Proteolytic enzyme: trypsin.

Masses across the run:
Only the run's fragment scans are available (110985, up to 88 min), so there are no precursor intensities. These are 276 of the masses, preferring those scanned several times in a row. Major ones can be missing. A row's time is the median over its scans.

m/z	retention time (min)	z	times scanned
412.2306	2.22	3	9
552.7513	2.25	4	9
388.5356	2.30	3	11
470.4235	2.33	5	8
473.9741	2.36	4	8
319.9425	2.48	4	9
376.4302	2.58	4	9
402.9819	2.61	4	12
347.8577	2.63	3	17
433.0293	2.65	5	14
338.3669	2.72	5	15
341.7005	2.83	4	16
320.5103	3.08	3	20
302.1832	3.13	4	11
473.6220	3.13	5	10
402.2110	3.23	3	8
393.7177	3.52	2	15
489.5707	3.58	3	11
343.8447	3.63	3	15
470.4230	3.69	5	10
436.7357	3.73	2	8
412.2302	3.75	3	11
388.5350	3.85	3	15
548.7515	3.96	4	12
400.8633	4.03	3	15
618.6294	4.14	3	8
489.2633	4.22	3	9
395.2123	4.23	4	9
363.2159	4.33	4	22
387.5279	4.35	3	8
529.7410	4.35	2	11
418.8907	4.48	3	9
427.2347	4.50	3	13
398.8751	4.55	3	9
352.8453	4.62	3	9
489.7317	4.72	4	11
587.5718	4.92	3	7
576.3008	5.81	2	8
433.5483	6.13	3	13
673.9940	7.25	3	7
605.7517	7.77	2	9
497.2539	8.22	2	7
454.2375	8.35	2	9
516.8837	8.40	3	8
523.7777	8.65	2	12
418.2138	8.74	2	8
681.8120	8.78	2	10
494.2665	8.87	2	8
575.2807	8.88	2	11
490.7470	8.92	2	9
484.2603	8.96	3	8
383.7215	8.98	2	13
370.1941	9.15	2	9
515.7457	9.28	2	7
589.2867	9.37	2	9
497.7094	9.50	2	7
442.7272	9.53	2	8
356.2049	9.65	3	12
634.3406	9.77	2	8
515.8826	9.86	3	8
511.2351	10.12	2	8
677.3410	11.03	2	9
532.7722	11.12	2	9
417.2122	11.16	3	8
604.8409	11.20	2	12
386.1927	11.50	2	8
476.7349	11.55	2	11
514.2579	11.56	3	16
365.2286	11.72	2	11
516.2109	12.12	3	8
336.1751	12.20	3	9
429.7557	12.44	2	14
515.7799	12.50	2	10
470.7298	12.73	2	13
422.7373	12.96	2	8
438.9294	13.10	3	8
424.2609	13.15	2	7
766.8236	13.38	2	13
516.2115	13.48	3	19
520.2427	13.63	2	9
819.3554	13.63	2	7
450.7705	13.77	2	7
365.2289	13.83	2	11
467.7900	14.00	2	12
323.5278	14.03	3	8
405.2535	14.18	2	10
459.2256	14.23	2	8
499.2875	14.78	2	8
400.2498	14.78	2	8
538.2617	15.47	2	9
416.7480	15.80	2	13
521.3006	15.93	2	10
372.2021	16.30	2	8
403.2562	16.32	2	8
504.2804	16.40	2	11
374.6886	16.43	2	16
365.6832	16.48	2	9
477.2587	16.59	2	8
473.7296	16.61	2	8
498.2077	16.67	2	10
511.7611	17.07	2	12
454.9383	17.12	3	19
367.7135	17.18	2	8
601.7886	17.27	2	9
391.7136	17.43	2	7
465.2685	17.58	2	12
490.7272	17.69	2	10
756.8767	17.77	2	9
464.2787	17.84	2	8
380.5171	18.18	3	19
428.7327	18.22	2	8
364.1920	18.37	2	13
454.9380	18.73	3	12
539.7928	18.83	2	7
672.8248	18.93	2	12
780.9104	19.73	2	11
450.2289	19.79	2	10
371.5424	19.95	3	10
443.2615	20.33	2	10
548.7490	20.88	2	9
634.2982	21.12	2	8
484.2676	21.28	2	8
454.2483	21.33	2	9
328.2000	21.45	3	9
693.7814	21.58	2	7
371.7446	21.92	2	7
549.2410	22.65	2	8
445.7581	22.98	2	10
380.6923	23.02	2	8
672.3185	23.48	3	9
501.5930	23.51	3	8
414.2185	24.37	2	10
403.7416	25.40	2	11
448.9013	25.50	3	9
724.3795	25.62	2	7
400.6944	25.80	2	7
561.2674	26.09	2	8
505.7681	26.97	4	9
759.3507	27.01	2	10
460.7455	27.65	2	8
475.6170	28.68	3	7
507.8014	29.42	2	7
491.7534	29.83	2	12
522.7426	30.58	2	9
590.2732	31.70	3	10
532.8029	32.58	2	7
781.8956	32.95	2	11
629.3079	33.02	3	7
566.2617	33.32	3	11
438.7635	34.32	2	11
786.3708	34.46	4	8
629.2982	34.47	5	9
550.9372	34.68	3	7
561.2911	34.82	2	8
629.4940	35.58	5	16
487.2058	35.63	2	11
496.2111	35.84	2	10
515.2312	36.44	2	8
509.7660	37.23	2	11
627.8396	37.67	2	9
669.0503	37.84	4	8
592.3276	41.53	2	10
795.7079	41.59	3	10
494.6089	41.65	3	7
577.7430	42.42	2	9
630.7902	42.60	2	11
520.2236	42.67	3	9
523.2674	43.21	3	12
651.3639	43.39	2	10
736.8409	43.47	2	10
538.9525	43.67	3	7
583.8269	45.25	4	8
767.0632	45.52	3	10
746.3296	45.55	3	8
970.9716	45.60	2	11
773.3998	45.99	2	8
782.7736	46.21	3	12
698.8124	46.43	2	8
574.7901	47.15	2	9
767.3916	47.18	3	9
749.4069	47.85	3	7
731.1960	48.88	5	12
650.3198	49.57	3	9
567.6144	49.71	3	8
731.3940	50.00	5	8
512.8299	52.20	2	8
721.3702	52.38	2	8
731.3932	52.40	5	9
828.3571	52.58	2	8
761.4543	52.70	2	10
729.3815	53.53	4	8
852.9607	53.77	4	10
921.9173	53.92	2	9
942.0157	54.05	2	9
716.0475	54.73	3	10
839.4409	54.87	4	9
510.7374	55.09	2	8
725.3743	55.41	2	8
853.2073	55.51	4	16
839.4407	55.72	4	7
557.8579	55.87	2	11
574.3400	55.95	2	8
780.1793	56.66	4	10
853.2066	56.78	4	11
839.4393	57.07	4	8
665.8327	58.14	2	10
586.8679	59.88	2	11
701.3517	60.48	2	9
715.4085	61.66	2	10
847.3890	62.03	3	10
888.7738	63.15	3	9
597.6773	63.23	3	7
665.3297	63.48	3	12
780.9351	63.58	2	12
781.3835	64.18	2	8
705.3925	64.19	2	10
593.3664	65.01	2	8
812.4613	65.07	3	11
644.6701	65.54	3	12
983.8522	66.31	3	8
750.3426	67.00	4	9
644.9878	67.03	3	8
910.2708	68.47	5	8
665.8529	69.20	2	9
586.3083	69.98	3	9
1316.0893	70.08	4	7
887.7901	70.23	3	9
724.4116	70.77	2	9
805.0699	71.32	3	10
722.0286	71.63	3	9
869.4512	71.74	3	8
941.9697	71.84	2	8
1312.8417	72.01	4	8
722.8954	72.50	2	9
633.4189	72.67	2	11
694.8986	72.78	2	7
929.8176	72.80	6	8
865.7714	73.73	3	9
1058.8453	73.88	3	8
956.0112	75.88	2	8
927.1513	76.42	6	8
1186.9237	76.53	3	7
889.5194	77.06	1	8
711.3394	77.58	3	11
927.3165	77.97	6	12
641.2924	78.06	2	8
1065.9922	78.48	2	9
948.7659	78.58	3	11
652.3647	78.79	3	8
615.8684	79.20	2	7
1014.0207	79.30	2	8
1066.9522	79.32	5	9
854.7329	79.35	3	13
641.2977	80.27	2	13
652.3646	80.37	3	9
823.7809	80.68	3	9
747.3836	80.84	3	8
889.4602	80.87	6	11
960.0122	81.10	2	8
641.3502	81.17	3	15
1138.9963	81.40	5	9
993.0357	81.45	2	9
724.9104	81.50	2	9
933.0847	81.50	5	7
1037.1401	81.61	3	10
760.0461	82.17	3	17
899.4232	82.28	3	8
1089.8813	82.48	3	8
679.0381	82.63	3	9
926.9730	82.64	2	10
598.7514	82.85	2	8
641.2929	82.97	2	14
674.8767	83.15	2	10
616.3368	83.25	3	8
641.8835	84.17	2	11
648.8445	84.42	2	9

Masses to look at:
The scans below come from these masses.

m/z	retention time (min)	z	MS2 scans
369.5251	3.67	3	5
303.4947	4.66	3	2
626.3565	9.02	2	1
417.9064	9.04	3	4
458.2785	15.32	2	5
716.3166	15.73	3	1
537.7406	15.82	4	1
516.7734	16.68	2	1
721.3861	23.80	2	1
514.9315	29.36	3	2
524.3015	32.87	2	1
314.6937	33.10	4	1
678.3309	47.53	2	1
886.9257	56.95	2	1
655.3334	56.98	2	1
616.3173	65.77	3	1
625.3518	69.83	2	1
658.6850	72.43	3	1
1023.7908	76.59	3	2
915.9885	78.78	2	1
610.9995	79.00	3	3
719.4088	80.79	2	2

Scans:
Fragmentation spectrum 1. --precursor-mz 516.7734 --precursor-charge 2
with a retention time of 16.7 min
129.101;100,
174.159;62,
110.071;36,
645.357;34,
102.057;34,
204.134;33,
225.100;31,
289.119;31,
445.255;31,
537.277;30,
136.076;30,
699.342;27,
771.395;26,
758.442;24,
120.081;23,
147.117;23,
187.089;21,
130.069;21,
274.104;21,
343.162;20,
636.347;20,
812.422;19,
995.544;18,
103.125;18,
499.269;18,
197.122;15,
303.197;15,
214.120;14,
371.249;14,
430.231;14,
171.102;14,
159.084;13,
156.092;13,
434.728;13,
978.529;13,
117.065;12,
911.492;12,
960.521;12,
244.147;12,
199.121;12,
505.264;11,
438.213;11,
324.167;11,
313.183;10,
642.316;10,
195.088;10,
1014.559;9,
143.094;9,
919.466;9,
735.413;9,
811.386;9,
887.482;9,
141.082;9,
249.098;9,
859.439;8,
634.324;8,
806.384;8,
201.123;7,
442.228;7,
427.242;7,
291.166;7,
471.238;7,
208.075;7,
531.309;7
Ranking:
* SGEINDLVGK isolated at M+1 [0.90]
Matched peaks:
129.101 → y1-H2O
645.357 → y6
204.134 → y2
758.442 → y7
274.104 → b3
117.065 → a2
811.386 → b8-NH3
887.482 → y8
531.309 → y5

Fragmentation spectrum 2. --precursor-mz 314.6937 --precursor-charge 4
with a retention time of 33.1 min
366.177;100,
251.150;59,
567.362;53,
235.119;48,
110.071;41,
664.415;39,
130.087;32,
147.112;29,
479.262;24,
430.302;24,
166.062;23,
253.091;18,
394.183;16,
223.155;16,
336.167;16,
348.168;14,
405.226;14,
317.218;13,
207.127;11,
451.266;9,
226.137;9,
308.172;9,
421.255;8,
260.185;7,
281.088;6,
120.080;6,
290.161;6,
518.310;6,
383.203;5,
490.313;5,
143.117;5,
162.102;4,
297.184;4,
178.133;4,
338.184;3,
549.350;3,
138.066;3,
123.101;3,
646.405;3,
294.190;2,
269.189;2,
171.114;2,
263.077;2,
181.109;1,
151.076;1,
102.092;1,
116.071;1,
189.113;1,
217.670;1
Ranking:
* LHDILPHLGIK [0.99]
Matched peaks:
366.177 → b3
251.150 → b2
567.362 → y5
235.119 → int(PH)
110.071 → Imm-H
664.415 → y6
130.087 → y1-NH3
147.112 → y1
479.262 → b4
430.302 → y4
253.091 → int(HD)
223.155 → a2
348.168 → b3-H2O
405.226 → int(PHLG)
317.218 → y3
451.266 → a4
308.172 → int(HLG)
421.255 → int(HLGI)
518.310 → int(PHLGI)
143.117 → int(LG-CO)
338.184 → a3
171.114 → int(LG)

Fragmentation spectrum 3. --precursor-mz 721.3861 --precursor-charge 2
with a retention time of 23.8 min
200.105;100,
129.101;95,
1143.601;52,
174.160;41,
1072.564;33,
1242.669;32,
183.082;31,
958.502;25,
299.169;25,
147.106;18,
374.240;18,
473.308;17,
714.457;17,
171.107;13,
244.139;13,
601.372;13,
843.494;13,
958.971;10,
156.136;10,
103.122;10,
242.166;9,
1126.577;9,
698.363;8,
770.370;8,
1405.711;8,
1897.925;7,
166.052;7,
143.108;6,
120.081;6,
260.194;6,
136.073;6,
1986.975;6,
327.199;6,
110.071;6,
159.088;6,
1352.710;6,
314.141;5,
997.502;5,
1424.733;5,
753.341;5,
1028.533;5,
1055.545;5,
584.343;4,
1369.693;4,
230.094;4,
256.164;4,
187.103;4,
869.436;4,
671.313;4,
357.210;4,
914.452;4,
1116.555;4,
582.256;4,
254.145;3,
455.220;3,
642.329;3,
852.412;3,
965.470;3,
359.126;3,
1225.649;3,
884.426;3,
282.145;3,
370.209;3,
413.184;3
Ranking:
* AQVANDELQVNIK [0.99]
Matched peaks:
200.105 → b2
129.101 → y1-H2O
1143.601 → y10
1072.564 → y9
1242.669 → y11
299.169 → b3
374.240 → y3
473.308 → y4
714.457 → y6
601.372 → y5
843.494 → y7
1126.577 → y10-NH3
260.194 → y2
1352.710 → y12-H2O
1055.545 → y9-NH3
584.343 → y5-NH3
357.210 → y3-NH3
582.256 → b6-NH3
1225.649 → y11-NH3
282.145 → b3-NH3
370.209 → b4

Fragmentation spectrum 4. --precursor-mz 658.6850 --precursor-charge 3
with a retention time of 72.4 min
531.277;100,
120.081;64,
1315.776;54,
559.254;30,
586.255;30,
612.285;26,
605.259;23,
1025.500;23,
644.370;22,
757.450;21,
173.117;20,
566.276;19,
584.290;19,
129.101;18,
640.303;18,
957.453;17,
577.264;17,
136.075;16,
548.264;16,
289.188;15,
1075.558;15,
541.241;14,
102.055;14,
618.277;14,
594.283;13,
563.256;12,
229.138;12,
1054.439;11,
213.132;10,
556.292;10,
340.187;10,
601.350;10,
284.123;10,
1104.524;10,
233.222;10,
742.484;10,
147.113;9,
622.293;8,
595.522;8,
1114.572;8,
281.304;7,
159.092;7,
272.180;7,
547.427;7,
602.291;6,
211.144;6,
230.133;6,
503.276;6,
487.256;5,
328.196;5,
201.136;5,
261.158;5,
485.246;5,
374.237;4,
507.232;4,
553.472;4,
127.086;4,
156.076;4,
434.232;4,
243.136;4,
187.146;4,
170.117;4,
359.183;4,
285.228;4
Ranking:
* TAGSSVDPIEFILIPGETK [0.90]
Matched peaks:
531.277 → y5
120.081 → Imm-F
644.370 → y6
757.450 → y7
957.453 → b10
102.055 → Imm-E
618.277 → b7
340.187 → int(PIE)
284.123 → int(PGE)
1104.524 → b11
147.113 → y1
487.256 → int(PIEF)
434.232 → y4

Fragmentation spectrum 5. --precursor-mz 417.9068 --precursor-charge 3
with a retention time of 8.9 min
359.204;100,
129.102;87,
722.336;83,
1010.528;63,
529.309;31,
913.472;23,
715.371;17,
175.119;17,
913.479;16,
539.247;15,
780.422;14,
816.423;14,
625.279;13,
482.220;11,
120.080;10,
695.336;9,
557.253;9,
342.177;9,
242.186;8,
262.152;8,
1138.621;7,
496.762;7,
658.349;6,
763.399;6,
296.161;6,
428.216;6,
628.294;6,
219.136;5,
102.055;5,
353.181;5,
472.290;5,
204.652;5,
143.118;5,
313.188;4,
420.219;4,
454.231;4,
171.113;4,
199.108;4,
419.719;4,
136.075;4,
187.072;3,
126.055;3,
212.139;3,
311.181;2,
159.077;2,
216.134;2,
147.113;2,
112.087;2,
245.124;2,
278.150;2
Ranking:
* LKPPTGEGLPSR [0.99]
Matched peaks:
359.204 → y3
1010.528 → y10
529.309 → y5
913.472 → y9
715.371 → y7
175.119 → y1
539.247 → int(PPTGEG)
780.422 → b8
816.423 → y8
342.177 → y3-NH3
242.186 → b2
262.152 → y2
1138.621 → y11
496.762 → y10-H2O^2
658.349 → y6
763.399 → b8-NH3
296.161 → int(PPT)
102.055 → Imm-E
353.181 → int(PPTG)
472.290 → y4
143.118 → int(GL-CO)
171.113 → int(GL)
199.108 → int(PT)
187.072 → int(GE)
159.077 → int(TG)
112.087 → Imm-R-NH3
245.124 → y2-NH3
278.150 → int(PPT-H2O)

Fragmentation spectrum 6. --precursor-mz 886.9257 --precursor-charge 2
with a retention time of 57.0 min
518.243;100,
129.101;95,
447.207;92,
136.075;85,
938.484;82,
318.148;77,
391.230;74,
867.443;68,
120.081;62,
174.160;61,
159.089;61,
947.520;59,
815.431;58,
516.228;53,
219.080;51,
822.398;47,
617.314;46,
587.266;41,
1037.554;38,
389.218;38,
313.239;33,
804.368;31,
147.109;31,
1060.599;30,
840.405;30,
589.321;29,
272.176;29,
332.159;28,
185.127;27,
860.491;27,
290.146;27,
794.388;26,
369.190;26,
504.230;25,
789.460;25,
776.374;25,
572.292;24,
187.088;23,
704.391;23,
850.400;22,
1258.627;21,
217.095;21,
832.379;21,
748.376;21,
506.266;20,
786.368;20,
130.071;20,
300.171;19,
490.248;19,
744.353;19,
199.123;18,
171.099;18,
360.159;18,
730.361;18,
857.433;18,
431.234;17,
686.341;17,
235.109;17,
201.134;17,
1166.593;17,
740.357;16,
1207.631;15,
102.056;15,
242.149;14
Ranking:
* GEYTDM(ox)LSAGIIDPFK [0.90]
Matched peaks:
136.075 → Imm-Y
391.230 → y3
120.081 → Imm-F
947.520 → y9
1060.599 → y10
860.491 → y8
789.460 → y7
506.266 → y4
1207.631 → y11
102.056 → Imm-E
Likely interfering peptide: ALNGVSSDIQGTDFSEVAYESVLEK (3+), giving b2 185.127, b8 744.353, b9 857.433, y7 867.443, y8 938.484, y9 1037.554, y10 1166.593

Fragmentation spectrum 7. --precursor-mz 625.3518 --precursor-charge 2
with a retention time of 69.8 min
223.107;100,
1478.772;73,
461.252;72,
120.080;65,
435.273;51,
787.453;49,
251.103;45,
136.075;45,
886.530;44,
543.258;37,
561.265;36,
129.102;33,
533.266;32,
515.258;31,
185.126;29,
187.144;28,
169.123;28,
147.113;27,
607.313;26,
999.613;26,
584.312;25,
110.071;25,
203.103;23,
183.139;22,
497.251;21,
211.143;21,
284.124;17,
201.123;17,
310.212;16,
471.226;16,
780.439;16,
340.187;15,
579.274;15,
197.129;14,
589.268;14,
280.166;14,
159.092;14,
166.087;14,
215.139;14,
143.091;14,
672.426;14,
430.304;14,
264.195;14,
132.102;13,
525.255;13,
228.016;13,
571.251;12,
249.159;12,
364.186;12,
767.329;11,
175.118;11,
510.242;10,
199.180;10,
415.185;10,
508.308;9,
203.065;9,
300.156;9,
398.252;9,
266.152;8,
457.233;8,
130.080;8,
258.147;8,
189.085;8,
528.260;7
Ranking:
* SYLVDLEGLLK [0.90]
Matched peaks:
223.107 → a2
787.453 → y7
251.103 → b2
136.075 → Imm-Y
886.530 → y8
129.102 → y1-H2O
147.113 → y1
999.613 → y9
672.426 → y6
430.304 → y4
364.186 → b3
415.185 → int(DLEG)
300.156 → int(LEG)
457.233 → int(VDLE)

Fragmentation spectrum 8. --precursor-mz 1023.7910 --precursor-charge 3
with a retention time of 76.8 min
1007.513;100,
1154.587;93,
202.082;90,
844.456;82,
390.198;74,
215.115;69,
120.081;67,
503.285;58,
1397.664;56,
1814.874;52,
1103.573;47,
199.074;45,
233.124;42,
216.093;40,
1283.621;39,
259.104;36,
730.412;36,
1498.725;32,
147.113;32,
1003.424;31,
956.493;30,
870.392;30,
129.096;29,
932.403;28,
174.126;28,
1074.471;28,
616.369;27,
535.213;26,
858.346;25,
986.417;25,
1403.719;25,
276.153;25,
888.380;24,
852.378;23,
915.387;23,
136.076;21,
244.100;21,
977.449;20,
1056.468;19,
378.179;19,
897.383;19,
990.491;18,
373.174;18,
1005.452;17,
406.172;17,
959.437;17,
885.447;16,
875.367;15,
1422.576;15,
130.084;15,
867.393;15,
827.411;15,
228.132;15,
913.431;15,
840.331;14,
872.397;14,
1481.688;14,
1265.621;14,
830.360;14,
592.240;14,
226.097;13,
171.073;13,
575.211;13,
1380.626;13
Ranking: unknown
Some peaks fit a peptide that may have been co-isolated: NSGFEGPWGAASNM(ox)FTNEFYNNLLNEK (3+), giving y1 147.113, b2 202.082, b3 259.104, y2 276.153, y3 390.198, b4 406.172, y4 503.285, b5 535.213, b6 592.240, y5 616.369, y6 730.412, y7 844.456, b8 875.367, b10 1003.424, y8 1007.513, b11 1074.471, y9 1154.587, y10 1283.621, y11 1397.664, b14 1422.576, y12 1498.725

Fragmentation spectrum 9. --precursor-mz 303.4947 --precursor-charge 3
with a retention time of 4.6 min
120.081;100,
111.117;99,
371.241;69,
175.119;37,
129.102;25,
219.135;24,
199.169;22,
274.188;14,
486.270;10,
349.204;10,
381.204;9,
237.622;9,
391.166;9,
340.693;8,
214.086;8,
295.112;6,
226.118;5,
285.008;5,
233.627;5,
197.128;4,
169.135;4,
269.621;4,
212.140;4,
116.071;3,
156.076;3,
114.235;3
Ranking:
* FM(ox)KDPVR [0.99]
Matched peaks:
120.081 → Imm-F
371.241 → y3
175.119 → y1
274.188 → y2
486.270 → y4
349.204 → y6-CH4SO^2
381.204 → y6^2
391.166 → int(M(ox)KD)
295.112 → b2
197.128 → int(PV)
169.135 → int(PV-CO)
269.621 → b4^2

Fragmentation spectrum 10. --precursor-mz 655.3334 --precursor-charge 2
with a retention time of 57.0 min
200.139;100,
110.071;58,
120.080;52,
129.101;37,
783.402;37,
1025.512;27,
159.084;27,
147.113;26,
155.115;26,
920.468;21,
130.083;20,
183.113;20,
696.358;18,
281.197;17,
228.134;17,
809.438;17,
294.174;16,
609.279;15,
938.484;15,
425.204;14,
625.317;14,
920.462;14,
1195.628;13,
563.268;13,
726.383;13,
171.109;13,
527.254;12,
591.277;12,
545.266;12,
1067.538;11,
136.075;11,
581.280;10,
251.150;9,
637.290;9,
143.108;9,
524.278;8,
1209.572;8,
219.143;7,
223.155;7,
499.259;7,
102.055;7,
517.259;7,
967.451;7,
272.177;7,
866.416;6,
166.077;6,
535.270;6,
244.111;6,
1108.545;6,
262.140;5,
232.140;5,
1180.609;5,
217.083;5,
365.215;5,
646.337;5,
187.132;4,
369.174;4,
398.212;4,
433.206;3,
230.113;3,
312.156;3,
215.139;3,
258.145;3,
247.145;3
Ranking:
* ELFHGPTYAFK [0.99]
Matched peaks:
110.071 → Imm-H
120.080 → Imm-F
129.101 → y1-H2O
783.402 → y7
147.113 → y1
920.462 → y8
726.383 → y6
527.254 → b4
1067.538 → y9
136.075 → Imm-Y
102.055 → a1
1180.609 → y10
365.215 → y3
646.337 → p-H2O^2
433.206 → int(PTYA)
215.139 → a2

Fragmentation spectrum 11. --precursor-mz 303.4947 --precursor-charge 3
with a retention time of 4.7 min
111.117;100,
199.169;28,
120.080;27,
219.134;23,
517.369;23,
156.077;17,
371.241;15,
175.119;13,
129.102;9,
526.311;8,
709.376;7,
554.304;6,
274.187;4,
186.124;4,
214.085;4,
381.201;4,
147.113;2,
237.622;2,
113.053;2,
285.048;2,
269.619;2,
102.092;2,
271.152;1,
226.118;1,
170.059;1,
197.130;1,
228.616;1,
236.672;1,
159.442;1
Same precursor as scan 9 and at about the same time. Shared peaks include scan 9's b4^2, y1, y2, y3 and y6^2.
Ranking:
* FM(ox)KDPVR [0.95]
Matched peaks:
120.080 → Imm-F
371.241 → y3
175.119 → y1
274.187 → y2
186.124 → y3^2
381.201 → y6^2
269.619 → b4^2

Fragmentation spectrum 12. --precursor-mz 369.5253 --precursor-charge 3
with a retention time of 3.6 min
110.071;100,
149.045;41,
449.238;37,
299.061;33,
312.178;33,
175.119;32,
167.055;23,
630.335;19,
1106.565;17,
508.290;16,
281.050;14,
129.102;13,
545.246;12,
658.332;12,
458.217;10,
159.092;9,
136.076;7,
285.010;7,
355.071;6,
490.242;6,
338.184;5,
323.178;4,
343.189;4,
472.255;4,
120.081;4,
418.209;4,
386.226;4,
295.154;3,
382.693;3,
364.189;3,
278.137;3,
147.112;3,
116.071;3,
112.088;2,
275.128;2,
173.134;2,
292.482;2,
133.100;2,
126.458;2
Ranking:
* WRDSLHHR [0.99]
Matched peaks:
110.071 → Imm-H
449.238 → y3
312.178 → y2
175.119 → y1
630.335 → a5
1106.565 → p
545.246 → b4
658.332 → b5
458.217 → b3
159.092 → Imm-W
338.184 → int(SLH)
343.189 → b2
472.255 → int(RDSL)
295.154 → y2-NH3
382.693 → y6^2
112.088 → Imm-R-NH3

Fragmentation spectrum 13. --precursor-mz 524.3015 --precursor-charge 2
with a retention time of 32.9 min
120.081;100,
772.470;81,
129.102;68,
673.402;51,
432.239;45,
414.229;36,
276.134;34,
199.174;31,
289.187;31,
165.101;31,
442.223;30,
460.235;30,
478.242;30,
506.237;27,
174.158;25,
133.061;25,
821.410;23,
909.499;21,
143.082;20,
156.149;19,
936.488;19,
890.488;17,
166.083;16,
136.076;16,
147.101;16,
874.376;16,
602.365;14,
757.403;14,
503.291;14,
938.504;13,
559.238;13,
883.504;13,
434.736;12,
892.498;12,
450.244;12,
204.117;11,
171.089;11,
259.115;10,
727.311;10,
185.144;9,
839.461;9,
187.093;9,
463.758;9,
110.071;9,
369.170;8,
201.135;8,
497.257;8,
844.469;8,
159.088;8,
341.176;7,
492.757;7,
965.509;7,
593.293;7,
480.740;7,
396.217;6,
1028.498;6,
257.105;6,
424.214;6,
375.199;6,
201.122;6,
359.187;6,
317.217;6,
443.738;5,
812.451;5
Ranking:
* FQVAVLNTR [0.70]
Matched peaks:
120.081 → Imm-F
772.470 → y7
673.402 → y6
276.134 → b2
602.365 → y5
503.291 → y4
883.504 → y8-NH3
375.199 → b3

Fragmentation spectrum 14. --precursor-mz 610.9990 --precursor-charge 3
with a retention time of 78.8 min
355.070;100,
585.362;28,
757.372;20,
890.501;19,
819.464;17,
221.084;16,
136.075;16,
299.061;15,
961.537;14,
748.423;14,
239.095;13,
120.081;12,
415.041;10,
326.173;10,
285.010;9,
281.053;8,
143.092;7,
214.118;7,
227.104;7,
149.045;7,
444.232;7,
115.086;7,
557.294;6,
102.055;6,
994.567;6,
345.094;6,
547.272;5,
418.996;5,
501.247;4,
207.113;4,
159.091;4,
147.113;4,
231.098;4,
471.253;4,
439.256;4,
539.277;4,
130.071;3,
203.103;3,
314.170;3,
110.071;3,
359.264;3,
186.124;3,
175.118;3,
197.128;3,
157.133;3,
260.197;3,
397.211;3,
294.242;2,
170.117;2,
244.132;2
Ranking:
* TENVLAEIAAAYPEVLK [0.99]
Matched peaks:
585.362 → y5
757.372 → b7
890.501 → y8
819.464 → y7
136.075 → Imm-Y
961.537 → y9
748.423 → y6
326.173 → int(PEV)
214.118 → int(AAA)
557.294 → b5
102.055 → Imm-E
147.113 → y1
231.098 → b2
439.256 → int(PEVL)
203.103 → a2
314.170 → int(LAE)
359.264 → y3
260.197 → y2

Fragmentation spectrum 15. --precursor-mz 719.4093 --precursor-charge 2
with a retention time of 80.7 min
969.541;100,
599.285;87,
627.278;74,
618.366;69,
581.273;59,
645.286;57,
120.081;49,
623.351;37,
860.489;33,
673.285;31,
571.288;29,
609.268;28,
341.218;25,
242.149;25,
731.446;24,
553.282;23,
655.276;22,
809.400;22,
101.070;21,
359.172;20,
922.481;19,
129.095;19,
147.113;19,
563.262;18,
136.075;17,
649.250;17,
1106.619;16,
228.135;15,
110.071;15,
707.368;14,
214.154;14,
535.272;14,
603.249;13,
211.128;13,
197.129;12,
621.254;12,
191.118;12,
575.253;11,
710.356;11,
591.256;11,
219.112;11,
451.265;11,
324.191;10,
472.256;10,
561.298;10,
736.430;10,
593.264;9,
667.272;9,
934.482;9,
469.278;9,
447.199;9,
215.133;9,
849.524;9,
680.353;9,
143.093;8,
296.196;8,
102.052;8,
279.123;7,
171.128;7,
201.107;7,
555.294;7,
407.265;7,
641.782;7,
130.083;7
Ranking:
* AFIEQLLPHLEK [0.70]
Matched peaks:
120.081 → Imm-F
623.351 → y5
571.288 → b5-H2O
101.070 → Imm-Q
147.113 → y1
1106.619 → y9
110.071 → Imm-H
191.118 → a2
219.112 → b2
736.430 → y6
849.524 → y7

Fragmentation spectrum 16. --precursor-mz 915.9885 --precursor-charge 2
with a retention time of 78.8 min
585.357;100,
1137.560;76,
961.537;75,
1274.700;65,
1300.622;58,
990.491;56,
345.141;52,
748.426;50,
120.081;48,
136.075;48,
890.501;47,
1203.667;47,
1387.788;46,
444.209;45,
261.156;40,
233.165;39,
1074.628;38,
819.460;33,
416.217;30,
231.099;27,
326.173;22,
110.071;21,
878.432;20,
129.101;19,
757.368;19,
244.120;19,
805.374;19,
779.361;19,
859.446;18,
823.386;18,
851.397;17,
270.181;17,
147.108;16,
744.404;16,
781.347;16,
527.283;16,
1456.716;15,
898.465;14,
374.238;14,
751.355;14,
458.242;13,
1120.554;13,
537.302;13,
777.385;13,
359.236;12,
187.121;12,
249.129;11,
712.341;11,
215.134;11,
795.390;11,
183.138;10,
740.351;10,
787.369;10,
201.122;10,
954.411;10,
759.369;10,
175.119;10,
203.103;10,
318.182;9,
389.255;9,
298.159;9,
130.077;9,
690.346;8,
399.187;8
Same neutral mass as scan 14, in a different charge state and at about the same time. The peaks in common include scan 14's b2, b7, y5, y6, y7, y8 and y9.
Ranking:
* TENVLAEIAAAYPEVLK [0.90]
Matched peaks:
585.357 → y5
961.537 → y9
1274.700 → y12
345.141 → b3
748.426 → y6
136.075 → Imm-Y
890.501 → y8
1203.667 → y11
1387.788 → y13
444.209 → b4
1074.628 → y10
819.460 → y7
416.217 → a4
231.099 → b2
326.173 → int(PEV)
129.101 → y1-H2O
757.368 → b7
740.351 → b7-NH3
203.103 → a2

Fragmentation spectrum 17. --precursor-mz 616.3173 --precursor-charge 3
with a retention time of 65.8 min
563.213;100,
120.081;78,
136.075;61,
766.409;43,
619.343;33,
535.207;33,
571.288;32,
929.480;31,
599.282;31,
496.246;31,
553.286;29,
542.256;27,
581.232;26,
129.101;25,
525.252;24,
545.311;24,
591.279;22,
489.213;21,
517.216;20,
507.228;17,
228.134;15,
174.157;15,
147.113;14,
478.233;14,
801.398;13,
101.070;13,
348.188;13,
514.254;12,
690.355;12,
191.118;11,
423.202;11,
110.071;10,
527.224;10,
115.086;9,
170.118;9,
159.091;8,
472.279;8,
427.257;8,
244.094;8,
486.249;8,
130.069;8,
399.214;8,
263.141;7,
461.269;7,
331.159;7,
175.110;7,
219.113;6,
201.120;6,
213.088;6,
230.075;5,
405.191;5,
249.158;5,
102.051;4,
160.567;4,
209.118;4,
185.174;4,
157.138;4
Ranking:
* FAGSEVVQVYFSALNSK isolated at M+1 [0.98]
Matched peaks:
120.081 → Imm-F
136.075 → Imm-Y
766.409 → y7
619.343 → y6
929.480 → y8
129.101 → y1-H2O
591.279 → b6
147.113 → y1
101.070 → Imm-Q
348.188 → y3
690.355 → b7
191.118 → a2
461.269 → y4
331.159 → y3-NH3
219.113 → b2

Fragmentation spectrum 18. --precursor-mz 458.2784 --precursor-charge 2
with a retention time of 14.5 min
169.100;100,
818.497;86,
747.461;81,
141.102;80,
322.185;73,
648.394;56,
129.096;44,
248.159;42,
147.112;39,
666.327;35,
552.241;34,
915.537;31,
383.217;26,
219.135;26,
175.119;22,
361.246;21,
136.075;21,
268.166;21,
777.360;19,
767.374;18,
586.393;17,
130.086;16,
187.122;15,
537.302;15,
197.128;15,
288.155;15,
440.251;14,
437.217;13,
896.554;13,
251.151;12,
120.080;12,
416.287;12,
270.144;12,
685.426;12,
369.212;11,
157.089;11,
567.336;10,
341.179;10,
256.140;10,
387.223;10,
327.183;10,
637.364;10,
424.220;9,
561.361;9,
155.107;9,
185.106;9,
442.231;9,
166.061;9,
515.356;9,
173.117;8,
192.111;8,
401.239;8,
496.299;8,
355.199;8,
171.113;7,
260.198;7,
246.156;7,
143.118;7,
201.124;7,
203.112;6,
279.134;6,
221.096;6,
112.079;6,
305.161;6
Ranking:
* PAVTSTVLK [0.95]
Matched peaks:
169.100 → b2
818.497 → y8
747.461 → y7
141.102 → a2
648.394 → y6
147.112 → y1
268.166 → b3
130.086 → y1-NH3
288.155 → int(VTS)
270.144 → int(VTS-H2O)
369.212 → b4
401.239 → y8-NH3^2
260.198 → y2

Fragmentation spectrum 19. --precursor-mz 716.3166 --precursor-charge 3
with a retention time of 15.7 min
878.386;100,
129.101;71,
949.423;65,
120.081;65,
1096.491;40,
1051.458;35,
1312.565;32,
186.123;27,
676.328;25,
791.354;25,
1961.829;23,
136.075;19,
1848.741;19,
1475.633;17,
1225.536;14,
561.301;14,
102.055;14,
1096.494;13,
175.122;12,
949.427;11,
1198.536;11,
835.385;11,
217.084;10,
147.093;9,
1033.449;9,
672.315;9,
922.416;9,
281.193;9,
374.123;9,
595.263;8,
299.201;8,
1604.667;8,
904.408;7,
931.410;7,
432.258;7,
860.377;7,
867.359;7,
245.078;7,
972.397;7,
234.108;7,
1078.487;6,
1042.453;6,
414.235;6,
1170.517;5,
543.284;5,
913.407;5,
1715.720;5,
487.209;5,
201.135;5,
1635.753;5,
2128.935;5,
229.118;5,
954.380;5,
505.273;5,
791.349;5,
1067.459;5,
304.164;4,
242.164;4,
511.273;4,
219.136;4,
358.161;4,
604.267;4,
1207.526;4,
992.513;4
Ranking:
* GKLDEEYSEFASDDEKER [0.99]
Matched peaks:
878.386 → y7
949.423 → y8
120.081 → Imm-F
1096.491 → y9
1051.458 → b9
1312.565 → y11
186.123 → b2
676.328 → y5
791.354 → y6
1961.829 → y16
136.075 → Imm-Y
1848.741 → y15
1475.633 → y12
1225.536 → y10
561.301 → y4
102.055 → Imm-E
1198.536 → b10
835.385 → b7
217.084 → int(SE)
1033.449 → b9-H2O
672.315 → b6
922.416 → b8
374.123 → int(DEE)
1604.667 → y13
904.408 → b8-H2O
931.410 → y8-H2O
432.258 → y3
860.377 → y7-H2O
867.359 → y14^2
245.078 → int(DE)
1078.487 → y9-H2O
414.235 → b4
543.284 → b5
229.118 → int(LD)
304.164 → y2
358.161 → int(LDE)
604.267 → y10-H2O^2
1207.526 → y10-H2O

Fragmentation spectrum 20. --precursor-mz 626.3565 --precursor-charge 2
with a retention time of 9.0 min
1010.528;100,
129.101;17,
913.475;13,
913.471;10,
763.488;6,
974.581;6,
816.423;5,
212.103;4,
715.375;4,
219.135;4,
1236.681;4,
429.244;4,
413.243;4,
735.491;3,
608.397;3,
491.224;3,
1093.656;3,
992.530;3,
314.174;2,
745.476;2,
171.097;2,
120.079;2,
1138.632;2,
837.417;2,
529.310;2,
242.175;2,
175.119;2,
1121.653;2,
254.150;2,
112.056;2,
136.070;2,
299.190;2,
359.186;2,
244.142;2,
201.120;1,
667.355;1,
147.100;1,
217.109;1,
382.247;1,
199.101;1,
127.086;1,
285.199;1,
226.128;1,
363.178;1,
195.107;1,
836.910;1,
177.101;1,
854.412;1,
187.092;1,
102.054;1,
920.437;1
Same neutral mass as scan 5, at another charge and at about the same time. Shared peaks include that scan's y1, y5, y7, y8, y9, y10 and y11.
Ranking:
* LKPPTGEGLPSR [0.99]
Matched peaks:
1010.528 → y10
913.475 → y9
816.423 → y8
715.375 → y7
1138.632 → y11
529.310 → y5
175.119 → y1
244.142 → y2-H2O
102.054 → Imm-E

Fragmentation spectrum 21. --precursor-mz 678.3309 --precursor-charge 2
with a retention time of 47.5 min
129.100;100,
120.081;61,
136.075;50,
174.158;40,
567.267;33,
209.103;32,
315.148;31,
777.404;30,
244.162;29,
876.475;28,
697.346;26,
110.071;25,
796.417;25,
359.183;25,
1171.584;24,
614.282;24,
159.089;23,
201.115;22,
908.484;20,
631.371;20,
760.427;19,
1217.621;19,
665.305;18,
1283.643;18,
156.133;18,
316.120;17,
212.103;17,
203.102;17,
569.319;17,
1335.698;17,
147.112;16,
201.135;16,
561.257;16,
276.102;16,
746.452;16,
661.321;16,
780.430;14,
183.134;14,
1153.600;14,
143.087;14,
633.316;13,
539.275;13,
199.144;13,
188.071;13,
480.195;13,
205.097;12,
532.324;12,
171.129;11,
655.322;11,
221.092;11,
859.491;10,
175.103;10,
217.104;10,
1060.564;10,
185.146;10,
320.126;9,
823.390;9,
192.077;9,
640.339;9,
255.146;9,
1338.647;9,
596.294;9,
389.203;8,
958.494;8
Ranking:
* AHPNFPIVM(ox)QW [0.99]
Matched peaks:
120.081 → Imm-F
567.267 → b5
209.103 → b2
777.404 → b7
876.475 → b8
110.071 → Imm-H
159.089 → Imm-W
539.275 → a5
480.195 → y3
205.097 → y1
389.203 → b7^2

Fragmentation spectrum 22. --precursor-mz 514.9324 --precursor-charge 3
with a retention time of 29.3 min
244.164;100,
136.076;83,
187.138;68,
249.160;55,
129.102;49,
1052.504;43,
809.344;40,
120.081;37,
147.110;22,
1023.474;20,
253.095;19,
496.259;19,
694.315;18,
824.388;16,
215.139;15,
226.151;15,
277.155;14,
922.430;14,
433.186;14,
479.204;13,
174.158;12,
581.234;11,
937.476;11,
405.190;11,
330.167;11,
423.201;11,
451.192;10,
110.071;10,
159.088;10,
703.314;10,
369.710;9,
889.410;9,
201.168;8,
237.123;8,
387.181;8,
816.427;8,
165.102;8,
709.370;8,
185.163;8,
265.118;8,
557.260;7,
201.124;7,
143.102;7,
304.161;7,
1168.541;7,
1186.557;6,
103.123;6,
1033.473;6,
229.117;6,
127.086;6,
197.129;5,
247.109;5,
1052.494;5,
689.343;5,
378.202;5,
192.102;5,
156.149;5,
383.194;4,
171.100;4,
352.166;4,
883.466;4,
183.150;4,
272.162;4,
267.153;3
Ranking:
* IYTIDLDNVHDPK [0.99]
Matched peaks:
244.164 → y2
136.076 → Imm-Y
249.160 → a2
129.102 → y1-H2O
1052.504 → y9
147.110 → y1
496.259 → y4
824.388 → y7
277.155 → b2
937.476 → y8
330.167 → int(TID)
110.071 → Imm-H
816.427 → b7-H2O
709.370 → y6
378.202 → b3

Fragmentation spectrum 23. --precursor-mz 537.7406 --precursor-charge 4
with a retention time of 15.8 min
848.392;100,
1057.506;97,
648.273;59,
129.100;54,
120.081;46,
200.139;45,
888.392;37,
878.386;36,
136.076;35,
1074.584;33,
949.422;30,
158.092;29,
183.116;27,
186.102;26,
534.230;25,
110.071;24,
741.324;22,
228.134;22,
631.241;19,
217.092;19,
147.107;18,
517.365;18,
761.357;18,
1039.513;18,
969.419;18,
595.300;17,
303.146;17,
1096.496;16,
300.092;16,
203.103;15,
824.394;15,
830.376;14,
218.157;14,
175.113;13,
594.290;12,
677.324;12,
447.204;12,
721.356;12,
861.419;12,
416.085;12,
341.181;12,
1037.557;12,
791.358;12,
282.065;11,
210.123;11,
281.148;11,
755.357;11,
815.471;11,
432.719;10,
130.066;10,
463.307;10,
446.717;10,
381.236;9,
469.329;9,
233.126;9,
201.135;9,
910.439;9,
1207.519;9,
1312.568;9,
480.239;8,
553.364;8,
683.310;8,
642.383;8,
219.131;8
Ranking:
* GKLDEEYSEFASDDEKER isolated at M+1 [0.80]
Matched peaks:
648.273 → y11-NH3^2
120.081 → Imm-F
878.386 → y7
136.076 → Imm-Y
949.422 → y8
158.092 → y1-NH3
1096.496 → y9
791.358 → y6
1207.519 → y10-H2O
1312.568 → y11

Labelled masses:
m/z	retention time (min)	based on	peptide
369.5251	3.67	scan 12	WRDSLHHR
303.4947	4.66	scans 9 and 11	FM(ox)KDPVR
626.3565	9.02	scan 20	LKPPTGEGLPSR
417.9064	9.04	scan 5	LKPPTGEGLPSR
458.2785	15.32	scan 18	PAVTSTVLK
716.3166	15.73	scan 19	GKLDEEYSEFASDDEKER
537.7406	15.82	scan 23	GKLDEEYSEFASDDEKER isolated at M+1 (uncertain)
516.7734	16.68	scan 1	SGEINDLVGK isolated at M+1
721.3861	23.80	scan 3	AQVANDELQVNIK
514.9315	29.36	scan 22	IYTIDLDNVHDPK
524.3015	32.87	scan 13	FQVAVLNTR (uncertain)
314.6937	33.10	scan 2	LHDILPHLGIK
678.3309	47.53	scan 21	AHPNFPIVM(ox)QW
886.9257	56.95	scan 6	GEYTDM(ox)LSAGIIDPFK
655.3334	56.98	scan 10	ELFHGPTYAFK
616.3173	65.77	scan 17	FAGSEVVQVYFSALNSK isolated at M+1
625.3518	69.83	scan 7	SYLVDLEGLLK
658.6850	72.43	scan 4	TAGSSVDPIEFILIPGETK
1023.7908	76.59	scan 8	unlabelled
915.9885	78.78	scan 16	TENVLAEIAAAYPEVLK
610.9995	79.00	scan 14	TENVLAEIAAAYPEVLK
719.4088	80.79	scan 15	AFIEQLLPHLEK (uncertain)